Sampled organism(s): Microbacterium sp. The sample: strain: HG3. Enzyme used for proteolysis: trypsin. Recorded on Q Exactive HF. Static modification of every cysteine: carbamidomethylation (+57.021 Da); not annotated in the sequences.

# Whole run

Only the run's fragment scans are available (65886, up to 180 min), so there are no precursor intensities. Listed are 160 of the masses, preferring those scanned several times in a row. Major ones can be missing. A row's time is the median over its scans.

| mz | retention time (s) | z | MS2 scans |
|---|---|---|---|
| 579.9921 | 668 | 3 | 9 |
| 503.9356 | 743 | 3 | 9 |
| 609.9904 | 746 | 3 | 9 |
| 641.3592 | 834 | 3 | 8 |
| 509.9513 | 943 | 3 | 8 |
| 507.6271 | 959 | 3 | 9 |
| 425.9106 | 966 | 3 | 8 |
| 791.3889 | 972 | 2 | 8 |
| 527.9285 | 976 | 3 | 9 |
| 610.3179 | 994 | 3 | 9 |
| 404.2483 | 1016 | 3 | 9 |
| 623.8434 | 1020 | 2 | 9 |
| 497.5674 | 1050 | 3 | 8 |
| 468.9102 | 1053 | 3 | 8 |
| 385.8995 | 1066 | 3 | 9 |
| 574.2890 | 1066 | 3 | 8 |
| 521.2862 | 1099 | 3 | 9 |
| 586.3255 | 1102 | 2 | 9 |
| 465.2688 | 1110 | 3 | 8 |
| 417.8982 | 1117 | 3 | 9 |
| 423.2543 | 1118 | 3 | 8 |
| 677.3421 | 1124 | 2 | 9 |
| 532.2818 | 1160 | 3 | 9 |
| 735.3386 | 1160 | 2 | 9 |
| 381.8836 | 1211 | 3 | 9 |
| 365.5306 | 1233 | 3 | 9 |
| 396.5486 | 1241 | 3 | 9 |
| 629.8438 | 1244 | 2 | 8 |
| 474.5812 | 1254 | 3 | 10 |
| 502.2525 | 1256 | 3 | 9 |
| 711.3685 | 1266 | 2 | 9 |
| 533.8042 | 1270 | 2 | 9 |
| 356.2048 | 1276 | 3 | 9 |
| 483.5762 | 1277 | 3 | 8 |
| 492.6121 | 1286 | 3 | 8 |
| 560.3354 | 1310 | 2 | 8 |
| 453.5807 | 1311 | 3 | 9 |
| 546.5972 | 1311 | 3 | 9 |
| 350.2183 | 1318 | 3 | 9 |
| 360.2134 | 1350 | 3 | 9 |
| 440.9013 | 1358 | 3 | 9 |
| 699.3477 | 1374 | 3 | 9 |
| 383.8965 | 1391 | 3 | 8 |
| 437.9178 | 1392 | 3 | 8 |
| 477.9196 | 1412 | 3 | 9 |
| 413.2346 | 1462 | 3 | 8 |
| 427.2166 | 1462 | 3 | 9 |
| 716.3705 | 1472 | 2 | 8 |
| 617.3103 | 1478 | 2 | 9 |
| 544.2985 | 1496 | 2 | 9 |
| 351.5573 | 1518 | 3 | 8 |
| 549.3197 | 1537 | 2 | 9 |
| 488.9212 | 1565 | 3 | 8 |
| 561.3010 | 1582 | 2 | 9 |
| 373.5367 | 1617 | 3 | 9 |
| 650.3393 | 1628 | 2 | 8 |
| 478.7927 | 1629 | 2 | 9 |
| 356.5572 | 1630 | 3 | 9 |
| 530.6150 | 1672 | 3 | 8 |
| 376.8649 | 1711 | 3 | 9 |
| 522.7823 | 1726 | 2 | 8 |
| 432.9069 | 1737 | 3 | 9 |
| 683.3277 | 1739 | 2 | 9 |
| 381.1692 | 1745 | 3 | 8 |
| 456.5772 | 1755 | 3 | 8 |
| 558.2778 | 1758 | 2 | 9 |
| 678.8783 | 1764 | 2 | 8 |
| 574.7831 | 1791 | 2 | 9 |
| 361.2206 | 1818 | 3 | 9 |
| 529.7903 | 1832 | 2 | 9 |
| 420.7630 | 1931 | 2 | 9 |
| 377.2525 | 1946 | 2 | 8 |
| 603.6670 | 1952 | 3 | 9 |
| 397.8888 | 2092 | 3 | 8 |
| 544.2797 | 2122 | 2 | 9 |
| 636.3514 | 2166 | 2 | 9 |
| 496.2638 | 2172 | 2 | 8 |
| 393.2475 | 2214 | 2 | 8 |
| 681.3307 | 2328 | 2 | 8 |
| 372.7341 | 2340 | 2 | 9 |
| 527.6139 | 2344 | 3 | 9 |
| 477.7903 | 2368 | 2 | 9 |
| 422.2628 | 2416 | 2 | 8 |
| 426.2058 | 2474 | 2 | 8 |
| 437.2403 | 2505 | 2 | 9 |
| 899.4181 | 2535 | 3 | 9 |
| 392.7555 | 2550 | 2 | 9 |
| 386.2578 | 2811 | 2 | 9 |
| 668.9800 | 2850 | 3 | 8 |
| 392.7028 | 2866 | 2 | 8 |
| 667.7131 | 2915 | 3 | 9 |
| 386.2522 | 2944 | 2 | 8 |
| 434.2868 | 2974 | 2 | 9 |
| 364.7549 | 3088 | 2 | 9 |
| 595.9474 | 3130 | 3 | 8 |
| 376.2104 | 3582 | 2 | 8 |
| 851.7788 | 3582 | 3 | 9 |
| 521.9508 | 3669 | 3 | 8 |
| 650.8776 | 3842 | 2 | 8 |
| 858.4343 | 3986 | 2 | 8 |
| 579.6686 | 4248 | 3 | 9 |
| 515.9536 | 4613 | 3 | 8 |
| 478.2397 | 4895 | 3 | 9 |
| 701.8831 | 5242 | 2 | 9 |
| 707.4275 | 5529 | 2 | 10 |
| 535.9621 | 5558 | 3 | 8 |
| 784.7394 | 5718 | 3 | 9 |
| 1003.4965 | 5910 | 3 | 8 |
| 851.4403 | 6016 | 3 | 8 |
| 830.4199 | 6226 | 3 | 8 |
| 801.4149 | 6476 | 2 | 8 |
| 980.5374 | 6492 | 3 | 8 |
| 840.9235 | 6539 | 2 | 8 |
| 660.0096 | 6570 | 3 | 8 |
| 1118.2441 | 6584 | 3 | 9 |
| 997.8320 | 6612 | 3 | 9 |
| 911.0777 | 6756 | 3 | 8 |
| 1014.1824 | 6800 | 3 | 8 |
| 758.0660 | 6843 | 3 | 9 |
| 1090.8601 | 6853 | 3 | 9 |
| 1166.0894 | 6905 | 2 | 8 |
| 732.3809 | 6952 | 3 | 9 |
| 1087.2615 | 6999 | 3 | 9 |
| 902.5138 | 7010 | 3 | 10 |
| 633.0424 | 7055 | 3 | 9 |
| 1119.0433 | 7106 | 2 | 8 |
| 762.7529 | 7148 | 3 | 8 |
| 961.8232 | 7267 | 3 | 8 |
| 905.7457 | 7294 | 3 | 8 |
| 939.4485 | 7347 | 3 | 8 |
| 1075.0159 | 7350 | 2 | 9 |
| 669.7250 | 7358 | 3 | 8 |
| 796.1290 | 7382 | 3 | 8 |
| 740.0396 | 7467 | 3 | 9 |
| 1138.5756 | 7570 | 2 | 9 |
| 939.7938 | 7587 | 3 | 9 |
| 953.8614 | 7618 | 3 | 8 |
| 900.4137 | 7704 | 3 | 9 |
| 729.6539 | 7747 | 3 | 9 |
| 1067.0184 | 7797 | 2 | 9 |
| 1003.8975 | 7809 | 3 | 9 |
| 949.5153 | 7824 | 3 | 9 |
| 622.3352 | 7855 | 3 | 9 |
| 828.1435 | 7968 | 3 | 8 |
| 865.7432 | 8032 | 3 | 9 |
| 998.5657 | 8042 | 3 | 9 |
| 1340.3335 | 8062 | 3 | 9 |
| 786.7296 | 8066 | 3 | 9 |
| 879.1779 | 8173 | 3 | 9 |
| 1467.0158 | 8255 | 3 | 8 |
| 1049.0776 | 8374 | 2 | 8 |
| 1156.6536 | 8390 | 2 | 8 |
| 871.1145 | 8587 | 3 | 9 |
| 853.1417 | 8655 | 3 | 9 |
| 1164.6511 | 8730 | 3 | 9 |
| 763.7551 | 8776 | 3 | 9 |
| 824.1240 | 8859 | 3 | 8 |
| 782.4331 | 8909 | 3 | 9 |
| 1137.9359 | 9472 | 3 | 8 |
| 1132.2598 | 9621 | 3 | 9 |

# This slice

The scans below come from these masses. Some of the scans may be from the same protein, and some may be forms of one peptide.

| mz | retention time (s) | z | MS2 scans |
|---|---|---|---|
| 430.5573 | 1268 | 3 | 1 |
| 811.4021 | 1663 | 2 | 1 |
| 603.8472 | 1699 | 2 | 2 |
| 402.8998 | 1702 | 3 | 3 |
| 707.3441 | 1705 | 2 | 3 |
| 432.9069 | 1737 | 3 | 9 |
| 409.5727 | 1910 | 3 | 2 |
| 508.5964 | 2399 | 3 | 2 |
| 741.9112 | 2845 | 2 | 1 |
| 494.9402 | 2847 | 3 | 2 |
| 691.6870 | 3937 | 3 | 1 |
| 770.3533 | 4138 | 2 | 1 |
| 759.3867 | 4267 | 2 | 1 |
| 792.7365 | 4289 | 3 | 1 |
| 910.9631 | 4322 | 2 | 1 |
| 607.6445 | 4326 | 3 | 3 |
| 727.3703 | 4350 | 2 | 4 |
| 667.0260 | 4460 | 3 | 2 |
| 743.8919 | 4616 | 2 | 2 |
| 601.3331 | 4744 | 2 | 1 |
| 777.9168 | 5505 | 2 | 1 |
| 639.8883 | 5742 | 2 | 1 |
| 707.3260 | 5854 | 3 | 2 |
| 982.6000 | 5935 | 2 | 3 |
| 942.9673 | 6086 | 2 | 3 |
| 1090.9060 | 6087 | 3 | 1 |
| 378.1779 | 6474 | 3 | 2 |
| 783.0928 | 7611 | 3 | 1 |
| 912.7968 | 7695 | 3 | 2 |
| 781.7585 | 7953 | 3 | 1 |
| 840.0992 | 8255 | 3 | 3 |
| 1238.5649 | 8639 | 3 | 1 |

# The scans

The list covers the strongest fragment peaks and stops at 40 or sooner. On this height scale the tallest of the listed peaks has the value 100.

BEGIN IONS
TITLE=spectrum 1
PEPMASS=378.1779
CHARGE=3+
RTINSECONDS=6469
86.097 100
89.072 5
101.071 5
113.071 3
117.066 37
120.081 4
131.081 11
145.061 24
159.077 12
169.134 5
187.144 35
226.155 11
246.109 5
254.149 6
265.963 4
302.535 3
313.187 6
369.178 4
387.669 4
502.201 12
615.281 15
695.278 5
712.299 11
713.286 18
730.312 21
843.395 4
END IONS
Putative peptide: unidentified

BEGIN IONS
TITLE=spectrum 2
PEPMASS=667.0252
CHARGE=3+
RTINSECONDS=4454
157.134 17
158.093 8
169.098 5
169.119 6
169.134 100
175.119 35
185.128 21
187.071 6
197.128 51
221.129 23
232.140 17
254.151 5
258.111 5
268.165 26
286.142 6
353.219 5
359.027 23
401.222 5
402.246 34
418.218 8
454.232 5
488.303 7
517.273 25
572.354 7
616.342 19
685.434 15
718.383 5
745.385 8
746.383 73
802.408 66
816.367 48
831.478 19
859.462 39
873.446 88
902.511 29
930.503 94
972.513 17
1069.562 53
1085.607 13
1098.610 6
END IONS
Putative peptide: RFLAEELAPVAGEVDAVGR, firm, 99%
Peak labels: 169.134 [int. PV-CO], 930.503 [b8], 873.446 [y9], 746.383 [b6], 802.408 [y8], 1069.562 [y11], 197.128 [int. PV], 859.462 [b7], 175.119 [y1], 402.246 [y4], 902.511 [a8], 268.165 [int. APV], 517.273 [y5], 185.128 [int. LA], 831.478 [a7], 616.342 [y6], 157.134 [int. LA-CO], 232.140 [y2], 972.513 [y10], 745.385 [y7], 158.093 [y1-NH3], 488.303 [b4], 286.142 [int. GEV], 187.071 [int. GE], 454.232 [int. PVAGE], 169.098 [int. AP], 718.383 [a6], 258.111 [int. AGE]

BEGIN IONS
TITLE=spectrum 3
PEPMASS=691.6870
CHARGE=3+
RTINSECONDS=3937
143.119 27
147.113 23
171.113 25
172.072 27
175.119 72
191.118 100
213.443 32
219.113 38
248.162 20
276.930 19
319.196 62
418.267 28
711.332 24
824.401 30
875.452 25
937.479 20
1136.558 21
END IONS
Putative peptide: NGIMHGTLINFDNEVVATK, firm, 99%
Peak labels: 319.196 [y3], 824.401 [b8], 418.267 [y4], 172.072 [b2], 143.119 [int. GI-CO], 875.452 [y8], 171.113 [int. GI], 711.332 [b7], 147.113 [y1], 1136.558 [y10], 937.479 [b9], 248.162 [y2]

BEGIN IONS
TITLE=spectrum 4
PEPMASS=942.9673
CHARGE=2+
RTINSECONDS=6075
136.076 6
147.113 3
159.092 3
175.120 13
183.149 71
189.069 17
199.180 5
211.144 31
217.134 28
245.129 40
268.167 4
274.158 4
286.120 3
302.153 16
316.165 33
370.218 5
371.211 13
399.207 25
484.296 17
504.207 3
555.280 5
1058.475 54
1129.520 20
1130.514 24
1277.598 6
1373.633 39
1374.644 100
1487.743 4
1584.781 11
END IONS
Putative peptide: MGIPIPFAPSGFDTSGYK, good, 90%
Peak labels: 1058.475 [y10], 1373.633 [y13], 316.165 [int. PFA], 399.207 [b4], 1130.514 [y11 isotope], 1129.520 [y11], 189.069 [b2], 302.153 [b3], 371.211 [a4], 136.076 [imm Y], 555.280 [y5], 274.158 [a3], 268.167 [int. GIP], 504.207 [int. PSGFD], 147.113 [y1]

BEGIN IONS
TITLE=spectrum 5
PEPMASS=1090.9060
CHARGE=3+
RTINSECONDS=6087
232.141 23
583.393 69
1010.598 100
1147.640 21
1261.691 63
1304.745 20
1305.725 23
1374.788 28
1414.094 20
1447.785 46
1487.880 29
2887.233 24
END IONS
Putative peptide: GSTFTLNNYGGLGVDGSAAIINHPDVAILGIGR selected as M+1, tentative, 55%
Peak labels: 1010.598 [y10], 1261.691 [y12], 1487.880 [y14], 1374.788 [y13], 232.141 [y2], 1147.640 [y11]

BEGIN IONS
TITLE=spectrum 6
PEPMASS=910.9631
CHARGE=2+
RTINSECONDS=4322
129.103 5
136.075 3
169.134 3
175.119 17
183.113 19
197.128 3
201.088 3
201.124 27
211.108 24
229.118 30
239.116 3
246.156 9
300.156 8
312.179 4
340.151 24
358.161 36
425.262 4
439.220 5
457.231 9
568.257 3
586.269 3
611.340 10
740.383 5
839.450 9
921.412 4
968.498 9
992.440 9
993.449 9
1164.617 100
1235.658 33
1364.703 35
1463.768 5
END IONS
Putative peptide: EVEVEAPVEVEWLHR, firm, 99%
Peak labels: 1164.617 [y9], 358.161 [b3], 1364.703 [y11], 1235.658 [y10], 229.118 [b2], 201.124 [a2], 211.108 [b2-H2O], 340.151 [b3-H2O], 175.119 [y1], 611.340 [y4], 968.498 [y7], 839.450 [y6], 457.231 [b4], 300.156 [int. VEA], 1463.768 [y12], 439.220 [b4-H2O], 740.383 [y5], 425.262 [y3], 312.179 [y2], 586.269 [b5], 169.134 [int. PV-CO], 568.257 [b5-H2O], 197.128 [int. PV], 201.088 [int. EA]

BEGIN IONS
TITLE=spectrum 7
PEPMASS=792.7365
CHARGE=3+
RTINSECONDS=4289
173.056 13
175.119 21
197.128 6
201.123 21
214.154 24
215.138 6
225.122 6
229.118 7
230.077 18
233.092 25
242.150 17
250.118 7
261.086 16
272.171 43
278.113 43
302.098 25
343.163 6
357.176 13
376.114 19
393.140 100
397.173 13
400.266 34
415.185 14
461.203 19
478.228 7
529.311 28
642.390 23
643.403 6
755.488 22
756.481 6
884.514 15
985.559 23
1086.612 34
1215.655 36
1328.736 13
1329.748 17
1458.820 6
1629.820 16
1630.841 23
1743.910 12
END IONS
Putative peptide: YNDIQIGDEIETTELIEKPR, firm, 99%
Peak labels: 393.140 [b3], 278.113 [b2], 272.171 [y2], 1215.655 [y10], 400.266 [y3], 1086.612 [y9], 529.311 [y4], 302.098 [int. GDE], 214.154 [int. IQ-CO], 985.559 [y8], 642.390 [y5], 755.488 [y6], 201.123 [int. DI-CO], 175.119 [y1], 376.114 [b3-NH3], 230.077 [int. ND], 242.150 [int. IQ], 1329.748 [y11 isotope], 1629.820 [y14], 261.086 [b2-NH3], 884.514 [y7], 173.056 [int. GD], 357.176 [int. DIQ], 1328.736 [y11], 250.118 [a2], 229.118 [int. DI], 343.163 [int. NDI]

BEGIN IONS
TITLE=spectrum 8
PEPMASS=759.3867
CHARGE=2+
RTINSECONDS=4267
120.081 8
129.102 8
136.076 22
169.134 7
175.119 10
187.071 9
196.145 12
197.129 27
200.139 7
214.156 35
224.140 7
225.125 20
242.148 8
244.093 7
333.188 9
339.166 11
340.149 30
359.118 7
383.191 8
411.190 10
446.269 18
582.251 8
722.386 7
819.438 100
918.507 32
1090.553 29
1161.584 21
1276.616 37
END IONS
Putative peptide: QLDAGDVPFEIGTR, firm, 99%
Peak labels: 819.438 [y7], 1276.616 [y12], 214.156 [a2], 918.507 [y8], 340.149 [b3-NH3], 1090.553 [y10], 197.129 [int. VP], 1161.584 [y11], 225.125 [b2-NH3], 446.269 [y4], 339.166 [b3-H2O], 411.190 [b4-NH3], 175.119 [y1], 333.188 [y3], 187.071 [int. DA], 242.148 [b2], 582.251 [b6-H2O], 120.081 [imm F], 169.134 [int. VP-CO], 224.140 [b2-H2O], 359.118 [int. DAGD], 722.386 [y6], 244.093 [int. DAG]

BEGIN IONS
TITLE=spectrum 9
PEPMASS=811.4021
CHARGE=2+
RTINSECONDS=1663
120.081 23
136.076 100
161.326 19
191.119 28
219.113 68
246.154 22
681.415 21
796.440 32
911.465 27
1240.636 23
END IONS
Putative peptide: AFYSELDDAHKVAR, fair, 80%; or AFYSELDDVHKAAR, speculative, 10%
Peak labels, assuming the first: 136.076 [imm Y], 219.113 [b2], 796.440 [y7], 191.119 [a2], 911.465 [y8], 120.081 [imm F], 1240.636 [y11], 246.154 [y2], 681.415 [y6]

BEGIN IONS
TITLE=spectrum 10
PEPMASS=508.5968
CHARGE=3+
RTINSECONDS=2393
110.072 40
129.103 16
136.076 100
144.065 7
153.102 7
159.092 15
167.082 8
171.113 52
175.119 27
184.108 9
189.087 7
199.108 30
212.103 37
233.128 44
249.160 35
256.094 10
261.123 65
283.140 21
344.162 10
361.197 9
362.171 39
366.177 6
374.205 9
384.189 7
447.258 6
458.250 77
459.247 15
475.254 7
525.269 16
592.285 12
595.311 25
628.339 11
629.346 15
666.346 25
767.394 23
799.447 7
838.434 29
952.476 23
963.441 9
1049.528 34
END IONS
Putative peptide: TPYIPNATAHPWR, firm, 99%
Peak labels: 136.076 [imm Y], 458.250 [y3], 261.123 [int. PY], 171.113 [a2], 233.128 [int. PY-CO], 110.072 [imm H], 362.171 [b3], 212.103 [int. PN], 1049.528 [y9], 199.108 [b2], 838.434 [y7], 175.119 [y1], 666.346 [y5], 595.311 [y4], 767.394 [y6], 952.476 [y8], 283.140 [int. PNA], 525.269 [y9++], 159.092 [imm W], 592.285 [int. PNATAH], 344.162 [b3-H2O], 374.205 [int. PYI], 184.108 [int. PN-CO], 361.197 [y2], 475.254 [b4], 384.189 [int. PNAT], 447.258 [a4]

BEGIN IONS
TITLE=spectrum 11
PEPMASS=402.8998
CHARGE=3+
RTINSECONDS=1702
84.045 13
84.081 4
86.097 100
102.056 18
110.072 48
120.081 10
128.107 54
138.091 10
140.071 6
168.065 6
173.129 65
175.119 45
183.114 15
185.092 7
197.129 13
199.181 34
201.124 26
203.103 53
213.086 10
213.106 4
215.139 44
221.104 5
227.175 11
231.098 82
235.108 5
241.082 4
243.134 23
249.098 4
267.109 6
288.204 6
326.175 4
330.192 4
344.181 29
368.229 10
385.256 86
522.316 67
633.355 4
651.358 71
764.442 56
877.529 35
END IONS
Putative peptide: VTELIEHPLR, firm, 99%
Peak labels: 86.097 [imm L/I], 385.256 [y3], 231.098 [int. TE], 651.358 [y5], 522.316 [y4], 173.129 [a2], 764.442 [y6], 203.103 [int. TE-CO], 110.072 [imm H], 175.119 [y1], 215.139 [int. EL-CO], 877.529 [y7], 199.181 [int. LI-CO], 344.181 [int. TEL], 201.124 [b2], 243.134 [int. EL], 102.056 [imm E], 183.114 [b2-H2O], 84.045 [imm E-H2O], 227.175 [int. LI], 368.229 [y3-NH3], 213.086 [int. TE-H2O], 288.204 [y2], 267.109 [int. EH], 249.098 [int. EH-H2O]

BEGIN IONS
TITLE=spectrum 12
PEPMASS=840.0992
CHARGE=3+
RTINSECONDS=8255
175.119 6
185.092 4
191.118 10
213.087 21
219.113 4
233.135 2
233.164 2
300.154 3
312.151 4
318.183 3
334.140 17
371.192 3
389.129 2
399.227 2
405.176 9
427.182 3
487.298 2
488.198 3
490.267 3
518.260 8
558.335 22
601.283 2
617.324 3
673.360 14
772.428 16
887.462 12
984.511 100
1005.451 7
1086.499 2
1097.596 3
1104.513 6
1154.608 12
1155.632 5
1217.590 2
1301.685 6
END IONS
Putative peptide: AFDALVDSADVLFGIPDVDAGALAR, firm, 99%
Peak labels: 984.511 [y10], 558.335 [y6], 213.087 [int. PD], 334.140 [b3], 772.428 [y8], 673.360 [y7], 1154.608 [y12], 887.462 [y9], 191.118 [a2], 405.176 [b4], 518.260 [b5], 1005.451 [b10], 175.119 [y1], 1301.685 [y13], 1104.513 [b11], 219.113 [b2], 185.092 [int. PD-CO], 427.182 [int. PDVD], 490.267 [a5], 318.183 [int. LFG], 617.324 [b6], 300.154 [int. DAL], 1097.596 [y11], 487.298 [y5], 389.129 [int. DSAD], 1086.499 [b11-H2O], 1217.590 [b12]

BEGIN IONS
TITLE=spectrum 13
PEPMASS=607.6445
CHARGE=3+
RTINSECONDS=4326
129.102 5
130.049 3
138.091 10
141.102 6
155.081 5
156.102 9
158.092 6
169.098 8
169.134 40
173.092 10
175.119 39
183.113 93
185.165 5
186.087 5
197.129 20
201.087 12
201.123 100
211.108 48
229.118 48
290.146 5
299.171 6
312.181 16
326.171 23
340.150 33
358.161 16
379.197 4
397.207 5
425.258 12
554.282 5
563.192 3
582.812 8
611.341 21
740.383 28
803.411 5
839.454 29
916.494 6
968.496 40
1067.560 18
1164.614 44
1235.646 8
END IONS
Same neutral mass as scan 6, in a different charge state and at about the same time. The peaks in common include scan 6's y2, y3, y4, y5, y6, y7, y9 and y10.
Putative peptide: EVEVEAPVEVEWLHR, firm, 99%
Peak labels: 201.123 [a2], 229.118 [b2], 211.108 [b2-H2O], 1164.614 [y9], 968.496 [y7], 169.134 [int. PV-CO], 175.119 [y1], 340.150 [b3-H2O], 839.454 [y6], 740.383 [y5], 326.171 [int. PVE], 611.341 [y4], 197.129 [int. PV], 1067.560 [y8], 312.181 [y2], 358.161 [b3], 201.087 [int. EA], 425.258 [y3], 173.092 [int. EA-CO], 169.098 [int. AP], 1235.646 [y10], 582.812 [y9++], 141.102 [int. AP-CO], 158.092 [y1-NH3], 397.207 [int. VEAP], 554.282 [int. PVEVE]

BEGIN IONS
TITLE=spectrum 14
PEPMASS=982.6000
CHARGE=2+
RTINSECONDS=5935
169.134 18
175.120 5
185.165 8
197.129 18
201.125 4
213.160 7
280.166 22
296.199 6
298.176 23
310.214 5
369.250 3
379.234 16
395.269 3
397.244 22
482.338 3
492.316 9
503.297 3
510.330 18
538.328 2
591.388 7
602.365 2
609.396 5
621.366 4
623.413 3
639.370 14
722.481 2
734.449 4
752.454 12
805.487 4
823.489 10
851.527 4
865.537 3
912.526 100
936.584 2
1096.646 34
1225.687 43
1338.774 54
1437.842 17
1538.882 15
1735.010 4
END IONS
Putative peptide: LIPVTVIELAPNVVTQVR selected as M+3, firm, 99%
Peak labels: 912.526 [y8], 1338.774 [y12], 1225.687 [y11], 1096.646 [y10], 298.176 [int. PVT], 397.244 [int. PVTV], 280.166 [int. PVT-H2O], 510.330 [int. PVTVI], 169.134 [int. PV-CO], 197.129 [int. PV], 1437.842 [y13], 1538.882 [y14], 639.370 [int. PVTVIE], 185.165 [int. VI-CO], 213.160 [int. VI], 310.214 [int. IPV], 175.120 [y1], 1735.010 [y16], 201.125 [int. VT], 623.413 [b6], 503.297 [y4], 865.537 [b8], 602.365 [y5]

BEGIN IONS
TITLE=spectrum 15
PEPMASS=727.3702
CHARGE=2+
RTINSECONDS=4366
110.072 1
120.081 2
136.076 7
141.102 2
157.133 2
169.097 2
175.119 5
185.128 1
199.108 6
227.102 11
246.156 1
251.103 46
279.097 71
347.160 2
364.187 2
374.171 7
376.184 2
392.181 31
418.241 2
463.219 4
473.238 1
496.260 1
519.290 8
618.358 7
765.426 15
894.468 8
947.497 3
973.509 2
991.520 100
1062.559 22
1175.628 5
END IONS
Putative peptide: DYLAPEFVTATAR, firm, 99%
Peak labels: 991.520 [y9], 279.097 [b2], 251.103 [a2], 392.181 [b3], 1062.559 [y10], 765.426 [y7], 227.102 [int. PE], 519.290 [y5], 894.468 [y8], 618.358 [y6], 374.171 [b3-H2O], 136.076 [imm Y], 199.108 [int. PE-CO], 175.119 [y1], 463.219 [b4], 376.184 [int. EFV], 418.241 [y4], 169.097 [int. AP], 120.081 [imm F], 973.509 [y9-H2O], 141.102 [int. AP-CO], 364.187 [a3], 157.133 [int. LA-CO], 185.128 [int. LA], 473.238 [int. PEFV], 246.156 [y2], 496.260 [y9++]

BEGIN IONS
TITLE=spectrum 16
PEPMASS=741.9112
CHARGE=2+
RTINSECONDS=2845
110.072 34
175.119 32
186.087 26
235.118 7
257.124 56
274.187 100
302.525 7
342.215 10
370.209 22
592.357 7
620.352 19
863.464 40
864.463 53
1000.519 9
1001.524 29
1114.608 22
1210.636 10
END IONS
Putative peptide: ANAILHPYTLDVR, good, 90%
Peak labels: 274.187 [y2], 257.124 [b3], 863.464 [y7], 110.072 [imm H], 175.119 [y1], 186.087 [b2], 370.209 [b4], 620.352 [b6], 342.215 [a4], 1000.519 [y8], 592.357 [a6], 235.118 [int. HP]

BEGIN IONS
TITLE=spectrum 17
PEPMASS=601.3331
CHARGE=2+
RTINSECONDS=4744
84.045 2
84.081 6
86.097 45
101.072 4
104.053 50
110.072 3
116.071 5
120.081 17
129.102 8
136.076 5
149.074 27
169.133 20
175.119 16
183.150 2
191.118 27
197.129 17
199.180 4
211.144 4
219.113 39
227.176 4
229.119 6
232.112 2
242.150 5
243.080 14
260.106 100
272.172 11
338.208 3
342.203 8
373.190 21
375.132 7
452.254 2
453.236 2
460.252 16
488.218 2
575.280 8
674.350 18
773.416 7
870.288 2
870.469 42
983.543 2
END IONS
Putative peptide: AFLPVVDGLDR, firm, 99%
Peak labels: 86.097 [imm L/I], 870.469 [y8], 219.113 [b2], 191.118 [a2], 169.133 [int. PV-CO], 674.350 [y6], 120.081 [imm F], 197.129 [int. PV], 175.119 [y1], 460.252 [y4], 575.280 [y5], 773.416 [y7], 229.119 [int. LD], 211.144 [int. LP], 183.150 [int. LP-CO]

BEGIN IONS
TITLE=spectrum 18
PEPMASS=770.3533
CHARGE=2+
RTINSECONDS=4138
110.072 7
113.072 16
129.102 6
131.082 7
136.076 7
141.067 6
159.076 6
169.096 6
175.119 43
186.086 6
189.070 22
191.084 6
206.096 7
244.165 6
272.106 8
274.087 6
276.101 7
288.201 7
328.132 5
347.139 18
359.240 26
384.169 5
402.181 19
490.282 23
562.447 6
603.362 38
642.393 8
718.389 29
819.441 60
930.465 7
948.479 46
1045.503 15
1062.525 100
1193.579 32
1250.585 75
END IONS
Putative peptide: ASMGMNETDLMALR, firm, 99%
Peak labels: 1062.525 [y9], 1250.585 [y11], 819.441 [y7], 948.479 [y8], 175.119 [y1], 603.362 [y5], 1193.579 [y10], 718.389 [y6], 359.240 [y3], 490.282 [y4], 189.070 [int. MG], 347.139 [b4], 1045.503 [y9-NH3], 272.106 [b3-H2O], 930.465 [y8-H2O], 288.201 [y2], 131.082 [a2], 276.101 [int. SMG], 141.067 [b2-H2O], 159.076 [b2]

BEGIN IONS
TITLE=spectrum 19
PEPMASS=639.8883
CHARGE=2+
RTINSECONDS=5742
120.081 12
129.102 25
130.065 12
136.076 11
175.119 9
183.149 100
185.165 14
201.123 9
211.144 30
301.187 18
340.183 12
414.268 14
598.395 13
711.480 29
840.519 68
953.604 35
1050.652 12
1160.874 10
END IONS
Putative peptide: IDPIELAILGPK, firm, 99%
Peak labels: 183.149 [int. PI-CO], 840.519 [y8], 953.604 [y9], 211.144 [int. PI], 711.480 [y7], 129.102 [y1-H2O], 301.187 [y3], 414.268 [y4], 598.395 [y6], 1050.652 [y10], 201.123 [a2]

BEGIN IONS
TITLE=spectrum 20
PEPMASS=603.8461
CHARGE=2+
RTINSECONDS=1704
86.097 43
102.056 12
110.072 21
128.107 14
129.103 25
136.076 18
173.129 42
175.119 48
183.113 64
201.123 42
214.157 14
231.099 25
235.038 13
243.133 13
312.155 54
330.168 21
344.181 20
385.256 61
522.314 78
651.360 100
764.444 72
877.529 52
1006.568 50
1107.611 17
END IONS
Same neutral mass as scan 11, in a different charge state and at about the same time. Recurring here: scan 11's b2, y1, y3, y4, y5, y6 and y7.
Putative peptide: VTELIEHPLR, firm, 99%
Peak labels: 651.360 [y5], 522.314 [y4], 764.444 [y6], 183.113 [b2-H2O], 385.256 [y3], 312.155 [b3-H2O], 877.529 [y7], 1006.568 [y8], 175.119 [y1], 86.097 [imm L/I], 201.123 [b2], 173.129 [a2], 231.099 [int. TE], 330.168 [b3], 110.072 [imm H], 344.181 [int. TEL], 1107.611 [y9], 243.133 [int. EL], 102.056 [imm E]

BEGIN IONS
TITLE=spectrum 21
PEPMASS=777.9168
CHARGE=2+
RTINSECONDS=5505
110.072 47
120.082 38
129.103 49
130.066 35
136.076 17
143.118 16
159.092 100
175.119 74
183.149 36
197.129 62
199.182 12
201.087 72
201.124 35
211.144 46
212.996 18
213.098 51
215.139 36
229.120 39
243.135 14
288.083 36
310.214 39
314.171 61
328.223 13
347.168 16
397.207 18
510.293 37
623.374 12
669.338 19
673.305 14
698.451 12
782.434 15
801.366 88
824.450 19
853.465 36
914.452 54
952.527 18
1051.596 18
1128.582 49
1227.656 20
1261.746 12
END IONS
Putative peptide: AELITLIGAGGFGAAHG, good, 90%
Peak labels: 801.366 [y10], 201.087 [b2], 314.171 [b3], 914.452 [y11], 213.098 [y2], 1128.582 [y13], 110.072 [imm H], 310.214 [int. LIT-H2O], 120.082 [imm F], 510.293 [b5-H2O], 347.168 [int. FGAA], 673.305 [y8], 328.223 [int. LIT], 623.374 [b6-H2O]

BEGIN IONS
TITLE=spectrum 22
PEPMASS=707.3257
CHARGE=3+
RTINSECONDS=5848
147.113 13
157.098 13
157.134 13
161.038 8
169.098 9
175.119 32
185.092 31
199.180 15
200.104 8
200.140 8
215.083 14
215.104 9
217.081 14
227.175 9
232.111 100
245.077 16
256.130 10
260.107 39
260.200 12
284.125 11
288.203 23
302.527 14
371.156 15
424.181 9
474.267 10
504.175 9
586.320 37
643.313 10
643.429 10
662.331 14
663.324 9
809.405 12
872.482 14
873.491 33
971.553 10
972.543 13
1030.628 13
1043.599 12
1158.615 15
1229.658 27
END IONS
Putative peptide: no confident match

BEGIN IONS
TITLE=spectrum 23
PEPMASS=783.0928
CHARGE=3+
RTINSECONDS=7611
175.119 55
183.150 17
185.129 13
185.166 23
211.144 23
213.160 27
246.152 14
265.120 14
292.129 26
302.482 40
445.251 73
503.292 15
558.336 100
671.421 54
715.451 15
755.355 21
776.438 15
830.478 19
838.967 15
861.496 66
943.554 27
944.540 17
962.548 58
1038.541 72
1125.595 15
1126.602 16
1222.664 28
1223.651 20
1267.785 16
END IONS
Putative peptide: IGIAGHNLFDIAYTW[Trp->Kynurenin]LLAQAR, good, 90%
Peak labels: 558.336 [y5], 445.251 [y4], 1038.541 [b10], 861.496 [y7], 962.548 [y8], 175.119 [y1], 671.421 [y6], 1222.664 [b12], 292.129 [int. TW[Trp->Kynurenin]], 944.540 [y8-H2O], 1126.602 [y9 isotope], 1125.595 [y9], 776.438 [b8], 265.120 [int. YT], 246.152 [y2], 185.129 [int. IA]

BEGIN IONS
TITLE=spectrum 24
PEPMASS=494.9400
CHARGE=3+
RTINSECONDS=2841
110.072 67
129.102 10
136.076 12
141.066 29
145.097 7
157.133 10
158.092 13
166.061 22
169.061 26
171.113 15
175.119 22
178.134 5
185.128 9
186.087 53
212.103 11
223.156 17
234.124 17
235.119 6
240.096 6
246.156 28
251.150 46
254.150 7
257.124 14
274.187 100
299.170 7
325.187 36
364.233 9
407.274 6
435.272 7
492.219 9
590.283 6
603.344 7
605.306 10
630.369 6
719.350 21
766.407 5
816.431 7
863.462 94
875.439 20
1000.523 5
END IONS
Same neutral mass as scan 16, at another charge and at about the same time. The peaks in common include that scan's b2, b3, y1, y2, y7 and y8.
Putative peptide: ANAILHPYTLDVR, firm, 99%
Peak labels: 274.187 [y2], 863.462 [y7], 110.072 [imm H], 186.087 [b2], 251.150 [int. LH], 169.061 [b2-NH3], 175.119 [y1], 223.156 [int. LH-CO], 257.124 [b3], 158.092 [a2], 136.076 [imm Y], 157.133 [int. AI-CO], 185.128 [int. AI], 364.233 [int. ILH], 603.344 [y5], 435.272 [int. AILH], 299.170 [int. NAI], 240.096 [b3-NH3], 590.283 [int. PYTLD], 235.119 [int. HP], 766.407 [y6], 1000.523 [y8]

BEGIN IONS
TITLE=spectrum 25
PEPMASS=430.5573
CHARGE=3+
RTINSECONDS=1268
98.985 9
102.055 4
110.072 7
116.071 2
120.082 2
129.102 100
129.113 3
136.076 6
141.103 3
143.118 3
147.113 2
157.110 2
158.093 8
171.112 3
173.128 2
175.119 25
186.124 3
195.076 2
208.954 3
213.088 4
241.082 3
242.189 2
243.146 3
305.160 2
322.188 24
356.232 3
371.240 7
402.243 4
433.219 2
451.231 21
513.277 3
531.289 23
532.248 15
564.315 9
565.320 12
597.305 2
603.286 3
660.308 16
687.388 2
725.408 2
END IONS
Putative peptide: RYPDAGVENLR, firm, 99%
Peak labels: 175.119 [y1], 531.289 [y4], 660.308 [b6], 532.248 [b4], 158.093 [y1-NH3], 136.076 [imm Y], 102.055 [imm E], 402.243 [y3], 129.113 [a1], 513.277 [y4-H2O], 603.286 [b5], 687.388 [y6], 157.110 [y1-H2O]

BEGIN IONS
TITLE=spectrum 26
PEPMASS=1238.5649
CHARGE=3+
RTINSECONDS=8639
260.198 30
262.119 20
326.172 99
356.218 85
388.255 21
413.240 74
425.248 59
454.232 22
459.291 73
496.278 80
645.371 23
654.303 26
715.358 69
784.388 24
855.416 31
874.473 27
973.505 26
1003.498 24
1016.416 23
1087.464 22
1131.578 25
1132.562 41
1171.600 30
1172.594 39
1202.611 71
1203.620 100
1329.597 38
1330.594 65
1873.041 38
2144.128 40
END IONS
Putative peptide: no reliable match

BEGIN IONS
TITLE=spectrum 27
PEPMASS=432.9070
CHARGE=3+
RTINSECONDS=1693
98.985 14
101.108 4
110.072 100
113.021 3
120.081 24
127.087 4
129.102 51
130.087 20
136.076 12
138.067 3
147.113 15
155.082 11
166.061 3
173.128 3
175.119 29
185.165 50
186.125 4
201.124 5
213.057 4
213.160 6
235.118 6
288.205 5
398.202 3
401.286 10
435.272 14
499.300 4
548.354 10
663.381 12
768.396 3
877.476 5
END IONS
Putative peptide: HPGKDVDIFLR, firm, 99%
Peak labels: 110.072 [imm H], 175.119 [y1], 120.081 [imm F], 435.272 [y3], 663.381 [y5], 155.082 [int. PG], 548.354 [y4], 235.118 [b2], 288.205 [y2], 877.476 [y7], 101.108 [imm K], 127.087 [int. PG-CO], 186.125 [int. GK], 398.202 [int. PGKD]

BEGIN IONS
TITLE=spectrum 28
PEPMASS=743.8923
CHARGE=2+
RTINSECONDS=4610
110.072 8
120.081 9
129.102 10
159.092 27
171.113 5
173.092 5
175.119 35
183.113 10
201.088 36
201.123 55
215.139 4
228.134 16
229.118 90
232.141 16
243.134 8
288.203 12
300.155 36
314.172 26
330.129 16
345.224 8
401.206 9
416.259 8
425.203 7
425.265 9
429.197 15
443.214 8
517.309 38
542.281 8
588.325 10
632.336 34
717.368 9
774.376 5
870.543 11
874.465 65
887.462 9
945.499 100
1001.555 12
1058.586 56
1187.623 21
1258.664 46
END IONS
Putative peptide: VEAELAELDTALGR, firm, 99%
Peak labels: 945.499 [y9], 229.118 [b2], 874.465 [y8], 1058.586 [y10], 201.123 [a2], 1258.664 [y12], 517.309 [y5], 300.155 [b3], 201.088 [int. EA], 175.119 [y1], 632.336 [y6], 314.172 [int. AEL], 1187.623 [y11], 232.141 [y2], 330.129 [int. EAE], 429.197 [b4], 401.206 [a4], 443.214 [int. EAEL], 345.224 [y3], 542.281 [b5], 416.259 [y4], 243.134 [int. EL], 171.113 [int. LG], 173.092 [int. TA], 215.139 [int. EL-CO]

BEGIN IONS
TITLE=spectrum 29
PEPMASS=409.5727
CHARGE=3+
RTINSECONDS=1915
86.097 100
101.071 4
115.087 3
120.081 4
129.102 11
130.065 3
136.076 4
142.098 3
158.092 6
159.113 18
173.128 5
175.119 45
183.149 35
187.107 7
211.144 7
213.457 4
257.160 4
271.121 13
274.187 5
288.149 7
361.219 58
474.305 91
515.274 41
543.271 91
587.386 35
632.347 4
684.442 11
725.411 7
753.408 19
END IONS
Putative peptide: MRPSAPLLSVR, firm, 99%
Peak labels: 86.097 [imm L/I], 543.271 [b5], 474.305 [y4], 361.219 [y3], 175.119 [y1], 515.274 [a5], 587.386 [y5], 183.149 [int. PL-CO], 753.408 [b7], 159.113 [int. SV-CO], 271.121 [b2-NH3], 684.442 [y6], 211.144 [int. PL], 288.149 [b2], 187.107 [int. SV], 725.411 [a7], 158.092 [y1-NH3], 274.187 [y2], 257.160 [y2-NH3]

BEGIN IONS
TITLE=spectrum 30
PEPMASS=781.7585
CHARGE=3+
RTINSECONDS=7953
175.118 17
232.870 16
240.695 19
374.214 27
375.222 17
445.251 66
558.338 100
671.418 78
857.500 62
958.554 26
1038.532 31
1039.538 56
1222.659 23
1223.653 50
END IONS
Against scan 23, the neutral mass is about 4.00 Da lighter. Recurring here: scan 23's b10, b12, y1, y4, y5 and y6. Shifted by that mass: that scan's y7 to 857.500, y8 to 958.554.
Putative peptide: IGIAGHNLFDIAYTWLLAQAR, good, 90%
Peak labels: 558.338 [y5], 671.418 [y6], 445.251 [y4], 857.500 [y7], 1038.532 [b10], 374.214 [y3], 958.554 [y8], 1222.659 [b12], 175.118 [y1]

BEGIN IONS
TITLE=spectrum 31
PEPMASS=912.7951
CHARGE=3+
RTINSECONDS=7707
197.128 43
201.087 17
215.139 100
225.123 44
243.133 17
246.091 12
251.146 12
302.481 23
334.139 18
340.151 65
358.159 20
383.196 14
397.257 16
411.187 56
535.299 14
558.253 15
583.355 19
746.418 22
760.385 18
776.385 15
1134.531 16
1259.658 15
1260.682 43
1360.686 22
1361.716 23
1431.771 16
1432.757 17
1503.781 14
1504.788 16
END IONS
Putative peptide: not identified
Some peaks fit a peptide that may have been co-isolated: ELDAFLAETLEAATADDVLYSVHLK (3+), giving 243.133 [b2], 358.159 [b3], 397.257 [y3], 583.355 [y5], 746.418 [y6], 760.385 [b7], 1259.658 [y11]

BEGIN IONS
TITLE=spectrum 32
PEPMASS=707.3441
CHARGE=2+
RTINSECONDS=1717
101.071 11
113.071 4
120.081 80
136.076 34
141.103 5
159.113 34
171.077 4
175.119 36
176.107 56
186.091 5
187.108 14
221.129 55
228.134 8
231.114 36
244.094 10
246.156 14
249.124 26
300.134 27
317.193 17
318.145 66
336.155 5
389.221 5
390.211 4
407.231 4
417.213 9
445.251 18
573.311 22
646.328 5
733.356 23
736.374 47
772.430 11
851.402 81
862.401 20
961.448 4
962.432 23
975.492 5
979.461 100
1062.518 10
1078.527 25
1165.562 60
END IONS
Putative peptide: FTSVQDYQQAAR, firm, 99%
Peak labels: 979.461 [y8], 851.402 [y7], 120.081 [imm F], 318.145 [b3-H2O], 1165.562 [y10], 221.129 [a2], 736.374 [y6], 175.119 [y1], 231.114 [b2-H2O], 159.113 [int. SV-CO], 136.076 [imm Y], 249.124 [b2], 1078.527 [y9], 962.432 [y8-NH3], 573.311 [y5], 445.251 [y4], 317.193 [y3], 246.156 [y2], 187.108 [int. SV], 101.071 [imm Q], 244.094 [int. QD], 417.213 [b4-H2O], 228.134 [int. VQ], 336.155 [b3], 961.448 [y8-H2O]

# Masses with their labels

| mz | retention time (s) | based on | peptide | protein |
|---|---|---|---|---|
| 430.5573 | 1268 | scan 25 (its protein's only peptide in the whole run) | RYPDAGVENLR | DciA family protein (A0AAJ5VBC6) (rests on one peptide) |
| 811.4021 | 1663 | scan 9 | AFYSELDDAHKVAR (uncertain) | - |
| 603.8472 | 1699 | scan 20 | VTELIEHPLR | Dihydrolipoamide acetyltransferase component of pyruvate dehydrogenase complex (A0AAD3ZYM6) |
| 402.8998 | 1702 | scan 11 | VTELIEHPLR | Dihydrolipoamide acetyltransferase component of pyruvate dehydrogenase complex (A0AAD3ZYM6) |
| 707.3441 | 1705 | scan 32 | FTSVQDYQQAAR | - |
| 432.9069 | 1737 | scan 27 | HPGKDVDIFLR | - |
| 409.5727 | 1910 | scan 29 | MRPSAPLLSVR | - |
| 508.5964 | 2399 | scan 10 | TPYIPNATAHPWR | - |
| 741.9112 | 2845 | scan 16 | ANAILHPYTLDVR | - |
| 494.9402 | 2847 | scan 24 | ANAILHPYTLDVR | - |
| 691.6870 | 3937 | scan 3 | NGIMHGTLINFDNEVVATK | - |
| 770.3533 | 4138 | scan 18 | ASMGMNETDLMALR | - |
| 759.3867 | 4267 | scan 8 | QLDAGDVPFEIGTR | - |
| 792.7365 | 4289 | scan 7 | YNDIQIGDEIETTELIEKPR | - |
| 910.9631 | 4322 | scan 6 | EVEVEAPVEVEWLHR | - |
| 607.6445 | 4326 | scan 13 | EVEVEAPVEVEWLHR | - |
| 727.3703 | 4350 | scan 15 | DYLAPEFVTATAR | - |
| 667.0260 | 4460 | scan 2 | RFLAEELAPVAGEVDAVGR | - |
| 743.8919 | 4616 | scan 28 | VEAELAELDTALGR | - |
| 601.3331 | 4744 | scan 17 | AFLPVVDGLDR | Protein GrpE (A0A4Y4B639) |
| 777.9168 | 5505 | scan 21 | AELITLIGAGGFGAAHG | - |
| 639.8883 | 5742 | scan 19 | IDPIELAILGPK | HTH araC/xylS-type domain-containing protein (A0A4Y4BC29) |
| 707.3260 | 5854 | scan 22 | unassigned | - |
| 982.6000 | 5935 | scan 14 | LIPVTVIELAPNVVTQVR selected as M+3 | - |
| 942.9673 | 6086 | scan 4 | MGIPIPFAPSGFDTSGYK | - |
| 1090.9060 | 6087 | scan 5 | GSTFTLNNYGGLGVDGSAAIINHPDVAILGIGR selected as M+1 (uncertain) | Dihydrolipoamide acetyltransferase component of pyruvate dehydrogenase complex (A0AAD3ZYM6), if the peptide is right |
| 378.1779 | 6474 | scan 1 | unassigned | - |
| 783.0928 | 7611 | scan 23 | IGIAGHNLFDIAYTW[Trp->Kynurenin]LLAQAR | - |
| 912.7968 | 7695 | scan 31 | unassigned | - |
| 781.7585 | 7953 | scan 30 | IGIAGHNLFDIAYTWLLAQAR | - |
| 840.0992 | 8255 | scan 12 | AFDALVDSADVLFGIPDVDAGALAR | - |
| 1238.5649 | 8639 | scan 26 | unassigned | - |